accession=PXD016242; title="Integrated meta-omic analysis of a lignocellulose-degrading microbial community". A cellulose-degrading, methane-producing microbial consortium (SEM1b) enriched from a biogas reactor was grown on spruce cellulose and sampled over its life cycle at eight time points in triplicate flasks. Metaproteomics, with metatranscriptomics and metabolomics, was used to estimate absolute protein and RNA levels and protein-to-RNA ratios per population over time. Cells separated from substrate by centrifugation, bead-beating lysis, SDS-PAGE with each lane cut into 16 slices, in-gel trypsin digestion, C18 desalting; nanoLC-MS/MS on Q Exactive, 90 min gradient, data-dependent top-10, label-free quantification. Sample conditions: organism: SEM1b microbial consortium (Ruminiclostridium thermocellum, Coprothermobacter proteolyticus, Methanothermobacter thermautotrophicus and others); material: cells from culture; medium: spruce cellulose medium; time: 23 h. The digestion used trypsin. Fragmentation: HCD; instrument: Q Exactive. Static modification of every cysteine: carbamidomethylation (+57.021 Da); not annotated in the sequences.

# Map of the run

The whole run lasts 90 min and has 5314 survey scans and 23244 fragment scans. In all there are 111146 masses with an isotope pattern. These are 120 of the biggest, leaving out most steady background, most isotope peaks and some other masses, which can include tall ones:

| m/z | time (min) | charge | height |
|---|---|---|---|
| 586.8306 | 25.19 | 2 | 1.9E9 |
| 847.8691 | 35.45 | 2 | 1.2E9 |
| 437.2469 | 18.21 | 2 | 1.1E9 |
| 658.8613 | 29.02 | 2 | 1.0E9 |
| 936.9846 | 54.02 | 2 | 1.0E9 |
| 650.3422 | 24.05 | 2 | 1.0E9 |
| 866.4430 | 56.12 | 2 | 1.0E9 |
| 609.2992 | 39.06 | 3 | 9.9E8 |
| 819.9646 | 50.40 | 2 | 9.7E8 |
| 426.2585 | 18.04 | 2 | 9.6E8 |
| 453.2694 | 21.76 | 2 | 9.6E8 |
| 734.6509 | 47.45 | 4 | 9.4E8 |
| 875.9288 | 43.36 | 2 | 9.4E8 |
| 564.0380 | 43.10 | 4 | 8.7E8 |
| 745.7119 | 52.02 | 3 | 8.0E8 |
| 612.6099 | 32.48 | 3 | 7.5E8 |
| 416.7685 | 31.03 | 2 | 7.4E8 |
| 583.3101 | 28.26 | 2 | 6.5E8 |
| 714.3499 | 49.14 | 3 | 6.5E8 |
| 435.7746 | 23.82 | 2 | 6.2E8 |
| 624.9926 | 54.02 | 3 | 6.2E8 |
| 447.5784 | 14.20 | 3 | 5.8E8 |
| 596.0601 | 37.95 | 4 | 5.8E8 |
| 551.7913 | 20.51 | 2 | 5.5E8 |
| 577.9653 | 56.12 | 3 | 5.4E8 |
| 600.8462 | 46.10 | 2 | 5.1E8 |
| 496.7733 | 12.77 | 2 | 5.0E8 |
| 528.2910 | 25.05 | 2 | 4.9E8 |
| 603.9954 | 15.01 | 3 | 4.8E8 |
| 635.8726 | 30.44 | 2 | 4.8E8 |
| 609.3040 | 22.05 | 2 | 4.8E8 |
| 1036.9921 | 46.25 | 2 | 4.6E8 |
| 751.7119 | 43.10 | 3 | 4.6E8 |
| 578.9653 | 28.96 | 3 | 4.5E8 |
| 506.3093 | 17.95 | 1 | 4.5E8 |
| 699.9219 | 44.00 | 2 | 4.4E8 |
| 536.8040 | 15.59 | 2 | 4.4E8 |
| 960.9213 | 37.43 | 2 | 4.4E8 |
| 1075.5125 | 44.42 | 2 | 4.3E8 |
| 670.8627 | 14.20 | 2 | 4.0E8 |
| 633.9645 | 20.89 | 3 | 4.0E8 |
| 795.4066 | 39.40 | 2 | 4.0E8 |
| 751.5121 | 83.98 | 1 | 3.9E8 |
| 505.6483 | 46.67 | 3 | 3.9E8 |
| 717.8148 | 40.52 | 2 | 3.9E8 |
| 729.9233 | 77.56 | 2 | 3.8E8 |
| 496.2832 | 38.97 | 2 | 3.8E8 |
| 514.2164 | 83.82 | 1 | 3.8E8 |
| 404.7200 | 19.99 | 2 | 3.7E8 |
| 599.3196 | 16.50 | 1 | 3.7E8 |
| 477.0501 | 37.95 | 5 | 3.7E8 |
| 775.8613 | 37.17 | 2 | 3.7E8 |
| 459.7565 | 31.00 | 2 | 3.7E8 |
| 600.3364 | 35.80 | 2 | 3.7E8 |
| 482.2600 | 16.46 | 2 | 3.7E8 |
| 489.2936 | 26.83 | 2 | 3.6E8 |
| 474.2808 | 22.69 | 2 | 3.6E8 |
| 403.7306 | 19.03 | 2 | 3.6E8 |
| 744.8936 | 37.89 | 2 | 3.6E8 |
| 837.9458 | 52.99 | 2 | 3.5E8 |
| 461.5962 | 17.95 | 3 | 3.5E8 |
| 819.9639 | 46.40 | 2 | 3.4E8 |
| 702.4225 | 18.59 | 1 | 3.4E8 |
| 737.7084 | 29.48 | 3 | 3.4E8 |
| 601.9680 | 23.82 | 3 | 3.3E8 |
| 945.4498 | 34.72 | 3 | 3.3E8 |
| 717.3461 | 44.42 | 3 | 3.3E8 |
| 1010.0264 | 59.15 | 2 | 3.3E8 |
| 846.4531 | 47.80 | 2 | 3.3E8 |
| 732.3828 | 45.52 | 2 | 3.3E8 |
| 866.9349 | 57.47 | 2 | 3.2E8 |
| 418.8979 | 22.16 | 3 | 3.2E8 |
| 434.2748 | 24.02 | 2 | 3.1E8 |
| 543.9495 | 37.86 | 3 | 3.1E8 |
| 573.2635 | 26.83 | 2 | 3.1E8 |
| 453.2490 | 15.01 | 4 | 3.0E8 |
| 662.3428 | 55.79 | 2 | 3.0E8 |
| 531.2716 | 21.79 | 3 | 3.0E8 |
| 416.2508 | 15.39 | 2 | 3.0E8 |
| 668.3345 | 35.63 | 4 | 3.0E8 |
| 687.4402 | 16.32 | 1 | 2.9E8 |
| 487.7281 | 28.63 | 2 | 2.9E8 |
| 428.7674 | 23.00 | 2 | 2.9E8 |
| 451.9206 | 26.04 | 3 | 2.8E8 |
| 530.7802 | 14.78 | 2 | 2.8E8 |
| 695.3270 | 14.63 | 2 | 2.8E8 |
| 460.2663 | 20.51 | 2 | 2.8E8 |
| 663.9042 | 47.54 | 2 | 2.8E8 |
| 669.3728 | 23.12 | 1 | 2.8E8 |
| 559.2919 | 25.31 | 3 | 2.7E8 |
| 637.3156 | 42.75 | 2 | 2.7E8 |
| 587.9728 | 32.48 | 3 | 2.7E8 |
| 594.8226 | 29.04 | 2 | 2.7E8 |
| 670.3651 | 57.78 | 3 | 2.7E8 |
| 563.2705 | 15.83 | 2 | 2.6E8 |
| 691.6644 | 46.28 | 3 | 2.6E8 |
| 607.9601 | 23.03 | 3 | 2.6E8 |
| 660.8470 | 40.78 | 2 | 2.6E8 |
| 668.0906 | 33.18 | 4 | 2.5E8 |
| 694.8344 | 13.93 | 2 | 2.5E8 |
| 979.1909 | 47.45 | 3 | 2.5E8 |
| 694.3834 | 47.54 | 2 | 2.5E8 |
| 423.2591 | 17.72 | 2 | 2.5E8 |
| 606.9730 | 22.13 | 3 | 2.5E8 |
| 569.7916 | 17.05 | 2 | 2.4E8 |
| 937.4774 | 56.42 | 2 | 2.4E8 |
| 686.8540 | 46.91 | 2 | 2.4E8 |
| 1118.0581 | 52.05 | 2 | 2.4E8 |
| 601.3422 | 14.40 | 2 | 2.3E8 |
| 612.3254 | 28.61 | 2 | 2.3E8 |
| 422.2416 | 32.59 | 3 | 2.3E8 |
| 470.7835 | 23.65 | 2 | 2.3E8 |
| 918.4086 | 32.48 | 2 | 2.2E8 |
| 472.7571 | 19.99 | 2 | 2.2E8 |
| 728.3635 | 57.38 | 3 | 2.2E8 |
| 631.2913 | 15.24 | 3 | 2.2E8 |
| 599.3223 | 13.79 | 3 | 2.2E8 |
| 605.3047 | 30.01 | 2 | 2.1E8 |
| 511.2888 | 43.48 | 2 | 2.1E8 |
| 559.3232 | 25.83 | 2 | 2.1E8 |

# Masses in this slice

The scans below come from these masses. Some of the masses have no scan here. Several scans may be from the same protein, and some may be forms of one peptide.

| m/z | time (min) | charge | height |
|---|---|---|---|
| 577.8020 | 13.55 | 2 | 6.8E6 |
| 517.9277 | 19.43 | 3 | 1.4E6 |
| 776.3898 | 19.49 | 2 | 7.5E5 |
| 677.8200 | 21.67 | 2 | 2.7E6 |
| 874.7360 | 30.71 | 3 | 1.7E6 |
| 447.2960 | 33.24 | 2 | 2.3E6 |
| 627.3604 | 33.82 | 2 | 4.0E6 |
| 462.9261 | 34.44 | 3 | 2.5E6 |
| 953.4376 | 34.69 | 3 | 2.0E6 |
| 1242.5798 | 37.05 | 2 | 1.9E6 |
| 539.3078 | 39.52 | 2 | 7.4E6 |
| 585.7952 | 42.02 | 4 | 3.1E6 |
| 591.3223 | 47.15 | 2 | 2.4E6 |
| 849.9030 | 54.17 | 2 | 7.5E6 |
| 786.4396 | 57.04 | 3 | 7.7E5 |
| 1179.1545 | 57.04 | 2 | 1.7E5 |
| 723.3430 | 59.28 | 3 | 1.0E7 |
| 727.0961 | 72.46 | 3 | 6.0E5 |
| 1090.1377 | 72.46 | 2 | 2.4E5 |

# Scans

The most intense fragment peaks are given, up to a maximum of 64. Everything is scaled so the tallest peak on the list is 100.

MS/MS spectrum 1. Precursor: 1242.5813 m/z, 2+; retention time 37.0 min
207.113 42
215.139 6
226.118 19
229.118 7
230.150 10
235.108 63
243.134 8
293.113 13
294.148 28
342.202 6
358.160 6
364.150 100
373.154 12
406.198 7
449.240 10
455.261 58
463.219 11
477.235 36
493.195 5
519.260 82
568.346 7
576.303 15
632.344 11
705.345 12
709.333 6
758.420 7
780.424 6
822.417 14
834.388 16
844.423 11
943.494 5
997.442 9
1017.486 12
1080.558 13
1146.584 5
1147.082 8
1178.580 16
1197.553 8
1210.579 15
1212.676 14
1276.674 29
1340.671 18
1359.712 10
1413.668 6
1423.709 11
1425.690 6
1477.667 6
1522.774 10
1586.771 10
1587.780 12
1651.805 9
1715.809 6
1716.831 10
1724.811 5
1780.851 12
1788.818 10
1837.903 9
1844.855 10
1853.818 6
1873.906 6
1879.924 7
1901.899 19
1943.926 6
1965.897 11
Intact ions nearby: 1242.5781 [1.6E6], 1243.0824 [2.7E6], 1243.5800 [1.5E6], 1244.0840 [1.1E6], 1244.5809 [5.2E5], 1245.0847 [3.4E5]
Ions assigned: none made
Interpretation: none found

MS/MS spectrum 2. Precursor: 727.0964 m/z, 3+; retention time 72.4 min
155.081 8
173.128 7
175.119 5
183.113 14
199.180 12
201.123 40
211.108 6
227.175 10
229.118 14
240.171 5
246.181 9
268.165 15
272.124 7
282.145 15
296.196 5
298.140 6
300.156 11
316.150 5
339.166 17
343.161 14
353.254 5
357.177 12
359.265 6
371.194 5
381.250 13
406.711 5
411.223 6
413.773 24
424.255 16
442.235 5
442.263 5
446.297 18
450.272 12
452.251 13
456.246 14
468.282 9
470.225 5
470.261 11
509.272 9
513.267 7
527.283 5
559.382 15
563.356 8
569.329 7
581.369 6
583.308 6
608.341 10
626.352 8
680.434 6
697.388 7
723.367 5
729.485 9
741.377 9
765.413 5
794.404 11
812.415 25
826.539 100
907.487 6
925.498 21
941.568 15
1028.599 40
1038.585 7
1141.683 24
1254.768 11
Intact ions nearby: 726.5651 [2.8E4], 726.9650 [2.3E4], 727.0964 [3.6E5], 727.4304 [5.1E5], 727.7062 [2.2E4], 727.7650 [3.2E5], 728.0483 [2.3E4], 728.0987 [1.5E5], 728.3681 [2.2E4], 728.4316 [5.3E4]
Ions assigned: 826.539 [y8] | 201.123 [a2] | 1028.599 [y10] | 812.415 [b9] | 413.773 [y8^2+] | 1141.683 [y11] | 925.498 [b10] | 446.297 [y4] | 339.166 [b4-18] | 282.145 [b3-18] | 941.568 [y9] | 559.382 [y5] | 268.165 [int PGI] | 229.118 [b2] | 343.161 [int GVDA] | 452.251 [b5-18] | 381.250 [int PGIL] | 357.177 [b4] | 199.180 [int II-28] | 470.261 [b5] | 300.156 [b3] | 1254.768 [y12] | 794.404 [b9-18] | 227.175 [int II] | 608.341 [b7-18] | 509.272 [b6-18] | 729.485 [y7] | 741.377 [b8] | 468.282 [int PGILS] | 246.181 [y2] | 155.081 [int PG] | 626.352 [b7] | 1038.585 [b11] | 272.124 [int GVD] | 298.140 [int LSD-18] | 907.487 [b10-18] | 581.369 [int PGILSI] | 359.265 [y3] | 211.108 [b2-18] | 442.263 [a5] | 723.367 [b8-18] | 527.283 [b6] | 316.150 [int LSD]
Interpretation: EVAGIGVDAIILSDPGILSIVK, high
From: Peptidase U32 (Cthe_1010, A3DE63, Acetivibrio thermocellus)

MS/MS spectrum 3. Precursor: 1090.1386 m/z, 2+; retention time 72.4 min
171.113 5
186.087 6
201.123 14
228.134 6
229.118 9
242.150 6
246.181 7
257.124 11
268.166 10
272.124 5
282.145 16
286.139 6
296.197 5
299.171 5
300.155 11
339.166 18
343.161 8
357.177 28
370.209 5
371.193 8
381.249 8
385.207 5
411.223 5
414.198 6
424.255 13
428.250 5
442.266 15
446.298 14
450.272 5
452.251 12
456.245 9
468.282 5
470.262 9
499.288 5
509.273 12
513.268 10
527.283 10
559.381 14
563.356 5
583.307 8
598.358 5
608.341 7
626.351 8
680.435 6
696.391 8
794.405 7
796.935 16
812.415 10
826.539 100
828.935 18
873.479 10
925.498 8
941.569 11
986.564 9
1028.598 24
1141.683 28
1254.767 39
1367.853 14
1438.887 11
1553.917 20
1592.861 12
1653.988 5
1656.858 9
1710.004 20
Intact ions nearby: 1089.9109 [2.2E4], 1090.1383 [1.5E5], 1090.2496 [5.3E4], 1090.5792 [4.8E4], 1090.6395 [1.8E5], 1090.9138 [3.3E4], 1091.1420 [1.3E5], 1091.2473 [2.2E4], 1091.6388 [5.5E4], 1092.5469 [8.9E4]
Same neutral mass as scan 2, at another charge and at about the same time. Shared peaks include that scan's y2, y4, y5, y8, y9, y10, y11 and y12.
Ions assigned: 826.539 [y8] | 1254.767 [y12] | 1141.683 [y11] | 357.177 [b4] | 1028.598 [y10] | 1710.004 [y17] | 1553.917 [y15] | 339.166 [b4-18] | 282.145 [b3-18] | 442.266 [a5] | 1367.853 [y13] | 446.298 [y4] | 201.123 [a2] | 559.381 [y5] | 452.251 [b5-18] | 509.273 [b6-18] | 1438.887 [y14] | 941.569 [y9] | 300.155 [b3] | 527.283 [b6] | 268.166 [int PGI] | 812.415 [b9] | 470.262 [b5] | 229.118 [b2] | 626.351 [b7] | 343.161 [int GVDA] | 925.498 [b10] | 381.249 [int PGIL] | 246.181 [y2] | 608.341 [b7-18] | 794.405 [b9-18] | 242.150 [int AGI] | 286.139 [int VDA] | 228.134 [int VAG] | 598.358 [a7] | 499.288 [a6] | 468.282 [int PGILS] | 272.124 [int GVD] | 385.207 [int IGVD] | 171.113 [int VA] | 299.171 [int AGIG]
Interpretation: EVAGIGVDAIILSDPGILSIVK, high
From: Peptidase U32 (Cthe_1010, A3DE63, Acetivibrio thermocellus)

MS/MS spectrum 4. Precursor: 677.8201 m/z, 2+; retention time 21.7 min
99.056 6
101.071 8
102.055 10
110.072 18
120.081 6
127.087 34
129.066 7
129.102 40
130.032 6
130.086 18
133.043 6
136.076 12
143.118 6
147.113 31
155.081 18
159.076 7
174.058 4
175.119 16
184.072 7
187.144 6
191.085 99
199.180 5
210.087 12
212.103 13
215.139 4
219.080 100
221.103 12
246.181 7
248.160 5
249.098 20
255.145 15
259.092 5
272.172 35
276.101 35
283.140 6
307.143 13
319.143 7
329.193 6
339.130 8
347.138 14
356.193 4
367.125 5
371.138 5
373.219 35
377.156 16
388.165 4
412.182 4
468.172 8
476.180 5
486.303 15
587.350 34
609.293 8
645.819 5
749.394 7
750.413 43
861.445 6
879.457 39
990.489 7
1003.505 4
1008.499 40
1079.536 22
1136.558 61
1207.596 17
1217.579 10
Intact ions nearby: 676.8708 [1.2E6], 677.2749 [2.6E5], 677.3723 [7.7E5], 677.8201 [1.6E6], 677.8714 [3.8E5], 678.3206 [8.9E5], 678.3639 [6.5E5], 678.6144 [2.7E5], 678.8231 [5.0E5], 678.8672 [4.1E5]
Ions assigned: 219.080 [b2] | 191.085 [a2] | 1136.558 [y10] | 750.413 [y6] | 1008.499 [y8] | 879.457 [y7] | 276.101 [b3] | 373.219 [y3] | 272.172 [y2] | 587.350 [y5] | 1079.536 [y9] | 155.081 [b2-64] | 1207.596 [y11] | 175.119 [y1] | 486.303 [y4] | 255.145 [y2-17] | 347.138 [b4] | 212.103 [b3-64] | 136.076 [Y immonium] | 102.055 [E immonium] | 101.071 [int AG-28] | 129.066 [int AG] | 319.143 [a4] | 990.489 [y8-18] | 283.140 [b4-64] | 861.445 [y7-18] | 187.144 [int TI-28] | 476.180 [b5] | 259.092 [int EE] | 645.819 [prec-64^2+] | 412.182 [b5-64] | 356.193 [y3-17] | 215.139 [int TI]
Interpretation: M(+15.99)AGAEEYTITPR, high
From: FAD dependent oxidoreductase (TEPIRE1_0625, F4LVR3, Tepidanaerobacter acetatoxydans)

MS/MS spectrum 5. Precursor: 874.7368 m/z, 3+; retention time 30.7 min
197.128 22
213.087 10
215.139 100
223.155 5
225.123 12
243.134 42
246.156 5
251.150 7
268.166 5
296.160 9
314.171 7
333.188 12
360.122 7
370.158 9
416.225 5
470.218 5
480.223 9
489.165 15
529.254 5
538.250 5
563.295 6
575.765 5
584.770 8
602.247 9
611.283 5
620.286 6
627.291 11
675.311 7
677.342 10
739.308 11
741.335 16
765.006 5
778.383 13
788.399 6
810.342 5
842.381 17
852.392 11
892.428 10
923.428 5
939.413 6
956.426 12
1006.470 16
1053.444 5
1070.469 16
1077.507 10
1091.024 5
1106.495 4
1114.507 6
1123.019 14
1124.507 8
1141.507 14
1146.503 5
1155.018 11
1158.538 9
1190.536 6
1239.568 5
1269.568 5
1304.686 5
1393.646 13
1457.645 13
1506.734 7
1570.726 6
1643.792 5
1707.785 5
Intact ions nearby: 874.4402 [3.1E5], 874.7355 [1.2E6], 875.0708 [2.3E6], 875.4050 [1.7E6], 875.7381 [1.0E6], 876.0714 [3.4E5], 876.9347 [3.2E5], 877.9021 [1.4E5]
Ions assigned: 215.139 [a2] | 243.134 [b2] | 842.381 [y7] | 741.335 [y6] | 1006.470 [y9-64] | 1070.469 [y9] | 489.165 [int PDM(+15.99)E] | 1123.019 [y20-64^2+] | 1141.507 [y10] | 778.383 [y7-64] | 1457.645 [y13] | 1393.646 [y13-64] | 956.426 [y8] | 225.123 [b2-18] | 333.188 [y3] | 739.308 [int PDM(+15.99)EIH] | 1155.018 [y20^2+] | 627.291 [y5] | 1077.507 [y10-64] | 892.428 [y8-64] | 213.087 [int PD] | 296.160 [b3-18] | 602.247 [int PDM(+15.99)EI] | 1158.538 [y21-64^2+] | 480.223 [y4] | 251.150 [int IH] | 360.122 [int PDM(+15.99)] | 1506.734 [y14-64] | 314.171 [b3] | 563.295 [y5-64] | 1570.726 [y14] | 1190.536 [y21^2+] | 1643.792 [y15-64] | 246.156 [y2] | 223.155 [int IH-28] | 1707.785 [y15] | 1053.444 [y9-17] | 1269.568 [y11] | 416.225 [y4-64] | 1146.503 [y20-17^2+] | 1106.495 [y19^2+]
Interpretation: EIAPDM(+15.99)EIHLSTQANNTNFM(+15.99)SAR, high
From: Peptidase U32 (Cthe_1010, A3DE63, Acetivibrio thermocellus)

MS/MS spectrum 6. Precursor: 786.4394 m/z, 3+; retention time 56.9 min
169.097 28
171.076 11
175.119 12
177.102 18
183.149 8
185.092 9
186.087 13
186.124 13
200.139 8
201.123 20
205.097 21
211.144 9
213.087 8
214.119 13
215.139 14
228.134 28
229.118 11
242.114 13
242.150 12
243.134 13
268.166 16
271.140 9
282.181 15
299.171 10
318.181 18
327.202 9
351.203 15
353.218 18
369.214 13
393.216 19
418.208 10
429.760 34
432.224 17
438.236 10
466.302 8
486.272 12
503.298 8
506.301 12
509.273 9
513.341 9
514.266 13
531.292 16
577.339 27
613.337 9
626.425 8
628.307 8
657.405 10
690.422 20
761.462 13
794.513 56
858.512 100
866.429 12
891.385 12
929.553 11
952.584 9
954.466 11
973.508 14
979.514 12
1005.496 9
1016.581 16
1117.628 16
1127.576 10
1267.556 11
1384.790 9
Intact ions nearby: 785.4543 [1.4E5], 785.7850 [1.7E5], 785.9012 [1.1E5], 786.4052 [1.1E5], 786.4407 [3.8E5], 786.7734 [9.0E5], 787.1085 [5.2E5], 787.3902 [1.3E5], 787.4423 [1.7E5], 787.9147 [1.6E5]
Ions assigned: 858.512 [y8] | 794.513 [y8-64] | 429.760 [y8^2+] | 228.134 [int IN] | 169.097 [int AP] | 577.339 [y5] | 205.097 [b2] | 690.422 [y6] | 393.216 [y3] | 318.181 [b3] | 177.102 [a2] | 353.218 [int APAI] | 432.224 [b4] | 531.292 [b5] | 268.166 [int PGL] | 1016.581 [y10] | 1117.628 [y11] | 282.181 [int PAI] | 215.139 [int LT] | 973.508 [b10] | 369.214 [int PGLT] | 761.462 [y7] | 514.266 [b5-17] | 186.124 [int NV-28] | 242.114 [int SPG] | 214.119 [int NV] | 506.301 [y4] | 242.150 [int IQ] | 929.553 [y9] | 1127.576 [b12] | 299.171 [int GIQ] | 1384.790 [y14] | 513.341 [y5-64] | 327.202 [int INV] | 271.140 [int NVG] | 185.092 [int SP] | 613.337 [int PAIALM(+15.99)] | 952.584 [y10-64] | 466.302 [int PAIAL] | 200.139 [int IN-28] | 626.425 [y6-64] | 503.298 [a5] | 628.307 [b7-17]
Interpretation: GFINVGGIQSPGLTSAPAIALM(+15.99)VK, high
From: FAD dependent oxidoreductase (TEPIRE1_0625, F4LVR3, Tepidanaerobacter acetatoxydans)

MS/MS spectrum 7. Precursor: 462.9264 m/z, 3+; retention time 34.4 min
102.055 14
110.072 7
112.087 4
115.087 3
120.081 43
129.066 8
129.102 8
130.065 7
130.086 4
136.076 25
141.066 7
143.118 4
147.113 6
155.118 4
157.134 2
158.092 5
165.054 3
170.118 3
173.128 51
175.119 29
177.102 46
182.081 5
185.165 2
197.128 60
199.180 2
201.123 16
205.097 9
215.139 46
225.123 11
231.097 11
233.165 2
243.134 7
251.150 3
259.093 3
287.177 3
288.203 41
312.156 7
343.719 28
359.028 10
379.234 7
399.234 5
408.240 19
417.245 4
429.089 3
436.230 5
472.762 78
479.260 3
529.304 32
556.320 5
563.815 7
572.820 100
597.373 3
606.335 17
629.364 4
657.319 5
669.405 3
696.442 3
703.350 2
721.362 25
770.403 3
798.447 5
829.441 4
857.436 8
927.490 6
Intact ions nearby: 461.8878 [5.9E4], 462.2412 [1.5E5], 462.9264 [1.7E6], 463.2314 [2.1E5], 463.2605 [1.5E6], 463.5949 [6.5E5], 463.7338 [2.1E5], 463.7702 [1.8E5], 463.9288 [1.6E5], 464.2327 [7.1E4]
Ions assigned: 572.820 [y9^2+] | 472.762 [y7^2+] | 173.128 [int LS-28] | 215.139 [a2] | 288.203 [y2] | 529.304 [y8^2+] | 175.119 [y1] | 343.719 [y5^2+] | 408.240 [y6^2+] | 201.123 [int LS] | 102.055 [a1] | 231.097 [int EE-28] | 225.123 [b2-18] | 243.134 [b2] | 312.156 [b3-18] | 563.815 [y9-18^2+] | 927.490 [y7-17] | 399.234 [y3-18] | 556.320 [y4-17] | 158.092 [y1-17] | 798.447 [y6-17] | 629.364 [y10^2+] | 417.245 [y3] | 112.087 [R-17 immonium] | 669.405 [y5-17] | 287.177 [y4^2+] | 259.093 [int EE]
Interpretation: ELSLEEIREIR, high
From: Peptidase U32 (Cthe_1010, A3DE63, Acetivibrio thermocellus)

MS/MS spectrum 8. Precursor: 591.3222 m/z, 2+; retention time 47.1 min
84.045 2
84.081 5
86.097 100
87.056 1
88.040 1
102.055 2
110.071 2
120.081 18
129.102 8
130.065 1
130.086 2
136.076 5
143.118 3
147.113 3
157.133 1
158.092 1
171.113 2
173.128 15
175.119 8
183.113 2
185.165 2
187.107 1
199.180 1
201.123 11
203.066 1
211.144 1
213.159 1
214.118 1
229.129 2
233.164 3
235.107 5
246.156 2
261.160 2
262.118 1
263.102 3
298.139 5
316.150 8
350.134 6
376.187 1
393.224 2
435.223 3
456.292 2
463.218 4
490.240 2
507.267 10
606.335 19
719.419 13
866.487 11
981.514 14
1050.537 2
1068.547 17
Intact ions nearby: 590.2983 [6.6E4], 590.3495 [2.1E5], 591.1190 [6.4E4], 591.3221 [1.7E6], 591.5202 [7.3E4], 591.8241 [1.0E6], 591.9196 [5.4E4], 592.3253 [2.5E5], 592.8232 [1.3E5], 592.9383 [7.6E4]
Ions assigned: 86.097 [L/I immonium] | 606.335 [y5] | 120.081 [F immonium] | 1068.547 [y9] | 173.128 [a2] | 981.514 [y8] | 719.419 [y6] | 866.487 [y7] | 201.123 [b2] | 507.267 [y4] | 175.119 [y1] | 316.150 [b3] | 350.134 [int SDF] | 298.139 [b3-18] | 235.107 [int DF-28] | 463.218 [b4] | 435.223 [a4] | 263.102 [int DF] | 233.164 [int FL-28] | 261.160 [int FL] | 393.224 [y3] | 183.113 [b2-18] | 185.165 [int LV-28] | 490.240 [y4-17] | 246.156 [y2] | 1050.537 [y9-18] | 229.129 [y2-17] | 203.066 [int SD] | 214.118 [int VN] | 213.159 [int LV] | 376.187 [int DFL] | 262.118 [int NF] | 87.056 [N immonium] | 158.092 [y1-17] | 88.040 [D immonium]
Interpretation: ISDFLVNFAR, high
From: Cytosol non-specific dipeptidase (Cthe_3149, A3DK65, Acetivibrio thermocellus)

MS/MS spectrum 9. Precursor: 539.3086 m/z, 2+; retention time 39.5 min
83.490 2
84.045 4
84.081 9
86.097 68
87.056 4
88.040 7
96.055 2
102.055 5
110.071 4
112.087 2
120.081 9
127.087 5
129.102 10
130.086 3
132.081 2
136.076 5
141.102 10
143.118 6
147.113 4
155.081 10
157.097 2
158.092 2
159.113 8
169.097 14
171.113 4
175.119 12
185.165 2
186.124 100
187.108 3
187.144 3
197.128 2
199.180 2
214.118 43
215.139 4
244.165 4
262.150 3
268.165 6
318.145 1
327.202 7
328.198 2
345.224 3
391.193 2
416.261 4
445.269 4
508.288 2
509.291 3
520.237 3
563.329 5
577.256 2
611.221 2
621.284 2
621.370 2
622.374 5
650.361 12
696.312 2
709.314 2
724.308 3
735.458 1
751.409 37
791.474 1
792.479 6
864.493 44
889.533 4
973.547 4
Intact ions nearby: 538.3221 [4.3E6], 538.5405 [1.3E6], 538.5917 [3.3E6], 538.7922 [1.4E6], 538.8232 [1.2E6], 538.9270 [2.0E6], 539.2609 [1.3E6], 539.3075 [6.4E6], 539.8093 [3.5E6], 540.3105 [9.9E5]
Ions assigned: 186.124 [a2] | 86.097 [L/I immonium] | 864.493 [y8] | 214.118 [b2] | 751.409 [y7] | 650.361 [y6] | 175.119 [y1] | 120.081 [F immonium] | 327.202 [b3] | 143.118 [int GL-28] | 563.329 [y5] | 171.113 [int GL] | 215.139 [int IT] | 416.261 [y4] | 87.056 [a1] | 345.224 [y3] | 187.144 [int IT-28] | 158.092 [y1-17] | 328.198 [y3-17] | 112.087 [R-17 immonium] | 197.128 [int IT-18]
Interpretation: NVITSFAGLR, high
From: FAD dependent oxidoreductase (TEPIRE1_0625, F4LVR3, Tepidanaerobacter acetatoxydans)

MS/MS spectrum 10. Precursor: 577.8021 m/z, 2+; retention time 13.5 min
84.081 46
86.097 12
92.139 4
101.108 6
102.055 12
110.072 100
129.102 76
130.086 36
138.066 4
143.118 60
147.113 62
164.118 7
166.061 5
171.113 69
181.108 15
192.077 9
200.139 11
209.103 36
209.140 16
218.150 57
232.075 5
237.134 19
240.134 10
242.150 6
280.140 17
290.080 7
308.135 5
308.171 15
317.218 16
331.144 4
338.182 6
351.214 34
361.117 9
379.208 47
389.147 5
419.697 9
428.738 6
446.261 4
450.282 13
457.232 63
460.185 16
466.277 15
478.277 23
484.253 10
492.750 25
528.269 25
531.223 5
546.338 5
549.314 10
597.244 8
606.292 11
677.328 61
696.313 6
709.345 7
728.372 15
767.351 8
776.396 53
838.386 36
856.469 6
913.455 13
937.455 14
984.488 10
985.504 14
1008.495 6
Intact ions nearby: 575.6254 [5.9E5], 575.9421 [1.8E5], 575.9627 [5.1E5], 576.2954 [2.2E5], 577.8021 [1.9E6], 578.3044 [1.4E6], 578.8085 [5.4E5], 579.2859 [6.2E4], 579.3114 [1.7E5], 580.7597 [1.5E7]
Ions assigned: 110.072 [H immonium] | 129.102 [y1-18] | 171.113 [b2] | 457.232 [y8^2+] | 147.113 [y1] | 677.328 [y6] | 143.118 [a2] | 218.150 [y2] | 776.396 [y7] | 379.208 [b4] | 84.081 [K-17 immonium] | 838.386 [b8] | 209.103 [int AH] | 130.086 [y1-17] | 351.214 [a4] | 528.269 [y10^2+] | 492.750 [y9^2+] | 478.277 [b5] | 237.134 [int HV] | 280.140 [int AAH] | 460.185 [int VACE] | 209.140 [int HV-28] | 317.218 [y3] | 308.171 [int AHV] | 181.108 [int AH-28] | 937.455 [b9] | 913.455 [y8] | 450.282 [a5] | 102.055 [E immonium] | 606.292 [y5] | 200.139 [y2-18] | 549.314 [b6] | 984.488 [y9] | 361.117 [int ACE] | 419.697 [b8^2+] | 709.345 [b7] | 290.080 [int CE] | 1008.495 [b10] | 242.150 [b3] | 101.108 [K immonium] | 232.075 [int AC] | 389.147 [int CEV] | 331.144 [int VAC] | 446.261 [y4]
Interpretation: VAAHVACEVAK, high
From: NADP-dependent malic enzyme (Conversion of malate into pyruvate) (ytsJ, F4LVC1, Tepidanaerobacter acetatoxydans)

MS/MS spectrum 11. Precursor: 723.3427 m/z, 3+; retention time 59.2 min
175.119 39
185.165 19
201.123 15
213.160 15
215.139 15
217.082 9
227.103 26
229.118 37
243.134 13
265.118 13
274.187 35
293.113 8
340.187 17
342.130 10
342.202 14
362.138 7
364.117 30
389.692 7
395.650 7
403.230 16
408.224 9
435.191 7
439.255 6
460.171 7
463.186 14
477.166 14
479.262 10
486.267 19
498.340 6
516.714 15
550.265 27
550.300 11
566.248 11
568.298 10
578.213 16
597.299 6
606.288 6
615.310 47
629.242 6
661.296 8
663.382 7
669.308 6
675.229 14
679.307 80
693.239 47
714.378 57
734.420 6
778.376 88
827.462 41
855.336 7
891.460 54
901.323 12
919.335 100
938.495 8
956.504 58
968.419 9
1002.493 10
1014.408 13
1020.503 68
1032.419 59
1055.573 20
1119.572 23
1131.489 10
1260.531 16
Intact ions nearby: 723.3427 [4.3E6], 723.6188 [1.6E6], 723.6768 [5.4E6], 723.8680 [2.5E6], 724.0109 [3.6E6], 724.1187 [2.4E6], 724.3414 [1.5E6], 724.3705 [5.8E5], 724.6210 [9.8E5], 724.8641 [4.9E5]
Ions assigned: 778.376 [y6] | 679.307 [y5] | 714.378 [y6-64] | 891.460 [y7] | 615.310 [y5-64] | 827.462 [y7-64] | 175.119 [y1] | 274.187 [y2] | 550.265 [y4] | 1119.572 [y9] | 1055.573 [y9-64] | 486.267 [y4-64] | 403.230 [y3] | 342.202 [int LLD] | 661.296 [y5-18] | 389.692 [y6^2+]
Interpretation: VDMVDDEELLDLVEM(+15.99)EVR via the M+3 peak, fairly high
From: Elongation factor Tu (tuf, I4BV19, Acetomicrobium mobile)

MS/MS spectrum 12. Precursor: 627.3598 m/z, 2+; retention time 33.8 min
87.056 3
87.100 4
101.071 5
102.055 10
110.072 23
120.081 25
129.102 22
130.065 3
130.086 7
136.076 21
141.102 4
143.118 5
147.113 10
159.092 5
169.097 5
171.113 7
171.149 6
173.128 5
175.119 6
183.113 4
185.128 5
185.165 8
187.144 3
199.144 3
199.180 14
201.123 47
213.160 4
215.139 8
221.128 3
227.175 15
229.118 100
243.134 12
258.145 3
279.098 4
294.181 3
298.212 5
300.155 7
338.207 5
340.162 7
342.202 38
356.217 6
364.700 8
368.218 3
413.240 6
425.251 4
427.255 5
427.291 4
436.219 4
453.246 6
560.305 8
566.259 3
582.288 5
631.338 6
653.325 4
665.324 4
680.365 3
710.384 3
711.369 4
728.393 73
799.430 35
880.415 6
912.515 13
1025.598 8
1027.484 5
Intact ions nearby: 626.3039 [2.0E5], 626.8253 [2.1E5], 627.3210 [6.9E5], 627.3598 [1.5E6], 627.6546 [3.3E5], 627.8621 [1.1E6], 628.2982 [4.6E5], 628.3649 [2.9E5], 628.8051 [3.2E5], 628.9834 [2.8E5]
Ions assigned: 229.118 [b2] | 728.393 [y7] | 201.123 [a2] | 342.202 [b3] | 799.430 [y8] | 129.102 [y1-18] | 227.175 [int LL] | 199.180 [int LL-28] | 912.515 [y9] | 243.134 [int EL] | 102.055 [E immonium] | 147.113 [y1] | 1025.598 [y10] | 215.139 [int EL-28] | 364.700 [y7^2+] | 560.305 [y5] | 130.086 [y1-17] | 340.162 [int PAGN] | 356.217 [int ELL] | 631.338 [y6] | 453.246 [int PAGNL] | 338.207 [int ELL-18] | 169.097 [int AP] | 298.212 [int LLA] | 427.255 [int ELLA] | 582.288 [int PAGNLE] | 185.128 [int LA] | 141.102 [int AP-28] | 711.369 [y7-17] | 710.384 [y7-18] | 258.145 [y2-18] | 87.056 [N immonium]
Interpretation: VELLAPAGNLEK, high
From: Peptidase U32 (Cthe_1010, A3DE63, Acetivibrio thermocellus)

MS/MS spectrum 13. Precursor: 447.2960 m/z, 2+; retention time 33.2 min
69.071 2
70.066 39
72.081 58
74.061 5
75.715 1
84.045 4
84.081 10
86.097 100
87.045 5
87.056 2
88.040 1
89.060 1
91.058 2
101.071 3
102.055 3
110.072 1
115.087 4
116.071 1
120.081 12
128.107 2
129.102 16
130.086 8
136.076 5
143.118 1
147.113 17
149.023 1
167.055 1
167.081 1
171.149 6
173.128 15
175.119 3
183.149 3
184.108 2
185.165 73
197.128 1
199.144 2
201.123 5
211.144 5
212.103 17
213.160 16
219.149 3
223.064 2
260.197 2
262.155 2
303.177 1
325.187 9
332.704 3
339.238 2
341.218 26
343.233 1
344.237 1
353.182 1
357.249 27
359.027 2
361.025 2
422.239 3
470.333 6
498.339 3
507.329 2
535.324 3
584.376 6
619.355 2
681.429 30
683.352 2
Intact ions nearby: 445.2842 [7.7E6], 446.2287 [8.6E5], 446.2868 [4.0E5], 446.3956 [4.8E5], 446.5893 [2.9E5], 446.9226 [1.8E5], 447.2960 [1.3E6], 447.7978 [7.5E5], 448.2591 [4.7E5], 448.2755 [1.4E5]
Ions assigned: 86.097 [L/I immonium] | 185.165 [a2] | 72.081 [V immonium] | 70.066 [P immonium] | 681.429 [y6] | 357.249 [y3] | 341.218 [y6^2+] | 147.113 [y1] | 212.103 [int PN] | 129.102 [y1-18] | 213.160 [b2] | 84.081 [K-17 immonium] | 325.187 [int PNL] | 130.086 [y1-17] | 470.333 [y4] | 584.376 [y5] | 211.144 [int LP] | 183.149 [int LP-28] | 422.239 [int PNLP] | 332.704 [y6-17^2+] | 535.324 [int PNLPL] | 260.197 [y2] | 87.056 [N immonium] | 339.238 [y3-18] | 184.108 [int PN-28] | 197.128 [int VP]
Interpretation: LVPNLPLK, high
From: FAD dependent oxidoreductase (TEPIRE1_0625, F4LVR3, Tepidanaerobacter acetatoxydans)

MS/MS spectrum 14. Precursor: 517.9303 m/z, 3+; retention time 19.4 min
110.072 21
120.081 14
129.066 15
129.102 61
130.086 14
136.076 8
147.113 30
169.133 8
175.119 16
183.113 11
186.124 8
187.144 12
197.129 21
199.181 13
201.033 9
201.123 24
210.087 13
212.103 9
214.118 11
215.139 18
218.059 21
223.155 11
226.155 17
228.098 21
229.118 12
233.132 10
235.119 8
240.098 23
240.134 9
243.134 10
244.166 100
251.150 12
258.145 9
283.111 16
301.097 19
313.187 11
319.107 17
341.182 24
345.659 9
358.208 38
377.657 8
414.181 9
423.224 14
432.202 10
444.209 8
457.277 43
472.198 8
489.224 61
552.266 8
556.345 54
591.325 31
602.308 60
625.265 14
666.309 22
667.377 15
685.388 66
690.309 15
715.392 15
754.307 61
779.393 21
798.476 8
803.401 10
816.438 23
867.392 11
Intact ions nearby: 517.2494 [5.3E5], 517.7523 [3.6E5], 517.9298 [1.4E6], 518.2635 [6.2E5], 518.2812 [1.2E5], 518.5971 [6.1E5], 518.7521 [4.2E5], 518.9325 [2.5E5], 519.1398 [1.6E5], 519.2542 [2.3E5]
Ions assigned: 244.166 [y2] | 685.388 [y6] | 129.102 [y1-18] | 754.307 [b6] | 556.345 [y5] | 457.277 [y4] | 358.208 [y3] | 147.113 [y1] | 341.182 [y3-17] | 201.123 [int EV-28] | 215.139 [int EI-28] | 226.155 [y2-18] | 283.111 [a2] | 690.309 [b6-64] | 667.377 [y6-18] | 625.265 [b5] | 130.086 [y1-17] | 229.118 [int EV] | 313.187 [int VVN] | 867.392 [b7] | 214.118 [int VN] | 243.134 [int EI] | 212.103 [int NP] | 136.076 [Y immonium] | 798.476 [y7] | 377.657 [b6^2+] | 444.209 [int KGEE] | 186.124 [int KG]
Interpretation: M(+15.99)YKGEEIEVVNPK, high
From: Peptidase U32 (Cthe_1010, A3DE63, Acetivibrio thermocellus)
Probably mixed in: EQLNEFEK (2+, m/z 518.75): 423.224 [y3] | 552.266 [y4] | 666.309 [y5] | 779.393 [y6]

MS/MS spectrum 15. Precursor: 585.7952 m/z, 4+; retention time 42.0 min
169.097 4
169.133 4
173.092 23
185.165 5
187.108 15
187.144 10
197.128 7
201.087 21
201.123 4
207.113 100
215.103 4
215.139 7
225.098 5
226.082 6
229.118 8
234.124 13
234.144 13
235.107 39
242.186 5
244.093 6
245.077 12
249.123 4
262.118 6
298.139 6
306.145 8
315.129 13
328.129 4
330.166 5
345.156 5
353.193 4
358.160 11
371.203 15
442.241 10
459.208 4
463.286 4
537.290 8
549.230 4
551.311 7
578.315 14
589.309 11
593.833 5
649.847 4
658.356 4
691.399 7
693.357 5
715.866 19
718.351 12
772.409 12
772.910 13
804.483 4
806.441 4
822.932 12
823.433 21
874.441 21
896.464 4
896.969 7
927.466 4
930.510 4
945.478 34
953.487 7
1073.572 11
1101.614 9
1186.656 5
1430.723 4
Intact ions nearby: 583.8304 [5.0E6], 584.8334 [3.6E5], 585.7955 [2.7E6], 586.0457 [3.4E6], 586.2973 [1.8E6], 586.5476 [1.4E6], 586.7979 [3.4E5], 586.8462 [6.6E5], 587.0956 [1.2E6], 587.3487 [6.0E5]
Ions assigned: 207.113 [a2] | 235.107 [b2] | 945.478 [y9] | 173.092 [int AE-28] | 874.441 [y8] | 201.087 [int AE] | 823.433 [y15^2+ isotope] | 715.866 [y13^2+] | 371.203 [y3] | 234.124 [int NF-28] | 772.910 [y14^2+ isotope] | 315.129 [int AEN] | 234.144 [y2] | 772.409 [y14^2+] | 822.932 [y15^2+] | 718.351 [y6] | 245.077 [int DE] | 358.160 [int LDE] | 1073.572 [y10] | 589.309 [y5] | 442.241 [y4] | 187.144 [int TL-28] | 537.290 [y10^2+] | 306.145 [b3] | 229.118 [int LD] | 215.139 [int TL] | 953.487 [y17^2+] | 896.969 [y16^2+ isotope] | 197.128 [int TL-18] | 244.093 [int EN] | 262.118 [int NF] | 226.082 [int EN-18] | 225.098 [int HS] | 593.833 [y11^2+] | 330.166 [int TLD] | 242.186 [int LK] | 1186.656 [y11] | 201.123 [int LD-28] | 658.356 [y12^2+] | 459.208 [int TLDE] | 1430.723 [y13] | 353.193 [y3-18] | 549.230 [b5] | 896.464 [y16^2+] | 927.466 [y9-18] | 249.123 [int FT]
Interpretation: AYAENFTLDELKAGVEFAHSK, high
From: Peptidase U32 (Cthe_1010, A3DE63, Acetivibrio thermocellus)

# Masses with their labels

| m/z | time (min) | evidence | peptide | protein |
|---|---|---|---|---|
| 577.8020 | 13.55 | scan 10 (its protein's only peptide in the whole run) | VAAHVACEVAK | ytsJ (rests on one peptide) |
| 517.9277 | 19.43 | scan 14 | M(+15.99)YKGEEIEVVNPK | Peptidase U32 (A3DE63) |
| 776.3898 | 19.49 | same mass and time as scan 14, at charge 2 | M(+15.99)YKGEEIEVVNPK | Peptidase U32 (A3DE63) |
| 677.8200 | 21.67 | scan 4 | M(+15.99)AGAEEYTITPR | FAD dependent oxidoreductase (F4LVR3) |
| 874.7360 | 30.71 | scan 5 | EIAPDM(+15.99)EIHLSTQANNTNFM(+15.99)SAR | Peptidase U32 (A3DE63) |
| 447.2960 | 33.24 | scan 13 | LVPNLPLK | FAD dependent oxidoreductase (F4LVR3) |
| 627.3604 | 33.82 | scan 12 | VELLAPAGNLEK | Peptidase U32 (A3DE63) |
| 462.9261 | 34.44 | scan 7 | ELSLEEIREIR | Peptidase U32 (A3DE63) |
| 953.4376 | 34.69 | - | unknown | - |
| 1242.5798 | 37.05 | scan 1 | unknown | - |
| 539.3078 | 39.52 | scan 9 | NVITSFAGLR | FAD dependent oxidoreductase (F4LVR3) |
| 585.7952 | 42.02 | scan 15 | AYAENFTLDELKAGVEFAHSK | Peptidase U32 (A3DE63) |
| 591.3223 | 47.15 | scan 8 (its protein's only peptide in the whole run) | ISDFLVNFAR | Cytosol non-specific dipeptidase (A3DK65) (rests on one peptide) |
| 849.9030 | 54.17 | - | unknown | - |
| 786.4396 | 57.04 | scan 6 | GFINVGGIQSPGLTSAPAIALM(+15.99)VK | FAD dependent oxidoreductase (F4LVR3) |
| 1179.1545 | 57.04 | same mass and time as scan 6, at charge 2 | GFINVGGIQSPGLTSAPAIALM(+15.99)VK | FAD dependent oxidoreductase (F4LVR3) |
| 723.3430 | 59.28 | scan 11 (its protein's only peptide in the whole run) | VDMVDDEELLDLVEM(+15.99)EVR via the M+3 peak | tuf (rests on one peptide) |
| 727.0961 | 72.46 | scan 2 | EVAGIGVDAIILSDPGILSIVK | Peptidase U32 (A3DE63) |
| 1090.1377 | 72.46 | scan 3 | EVAGIGVDAIILSDPGILSIVK | Peptidase U32 (A3DE63) |

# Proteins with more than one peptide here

- Scans 2, 3, 5, 7, 12, 14 and 15: 6 peptides of Peptidase U32 (Cthe_1010, A3DE63, Acetivibrio thermocellus). These scans cover residues 4-15, 38-58, 84-128, 143-153 and 348-360 of its 411 residues.
- Scans 4, 6, 9 and 13: 4 peptides of FAD dependent oxidoreductase (TEPIRE1_0625, F4LVR3, Tepidanaerobacter acetatoxydans). These scans cover residues 211-222, 294-311 and 329-352 of its 490 residues.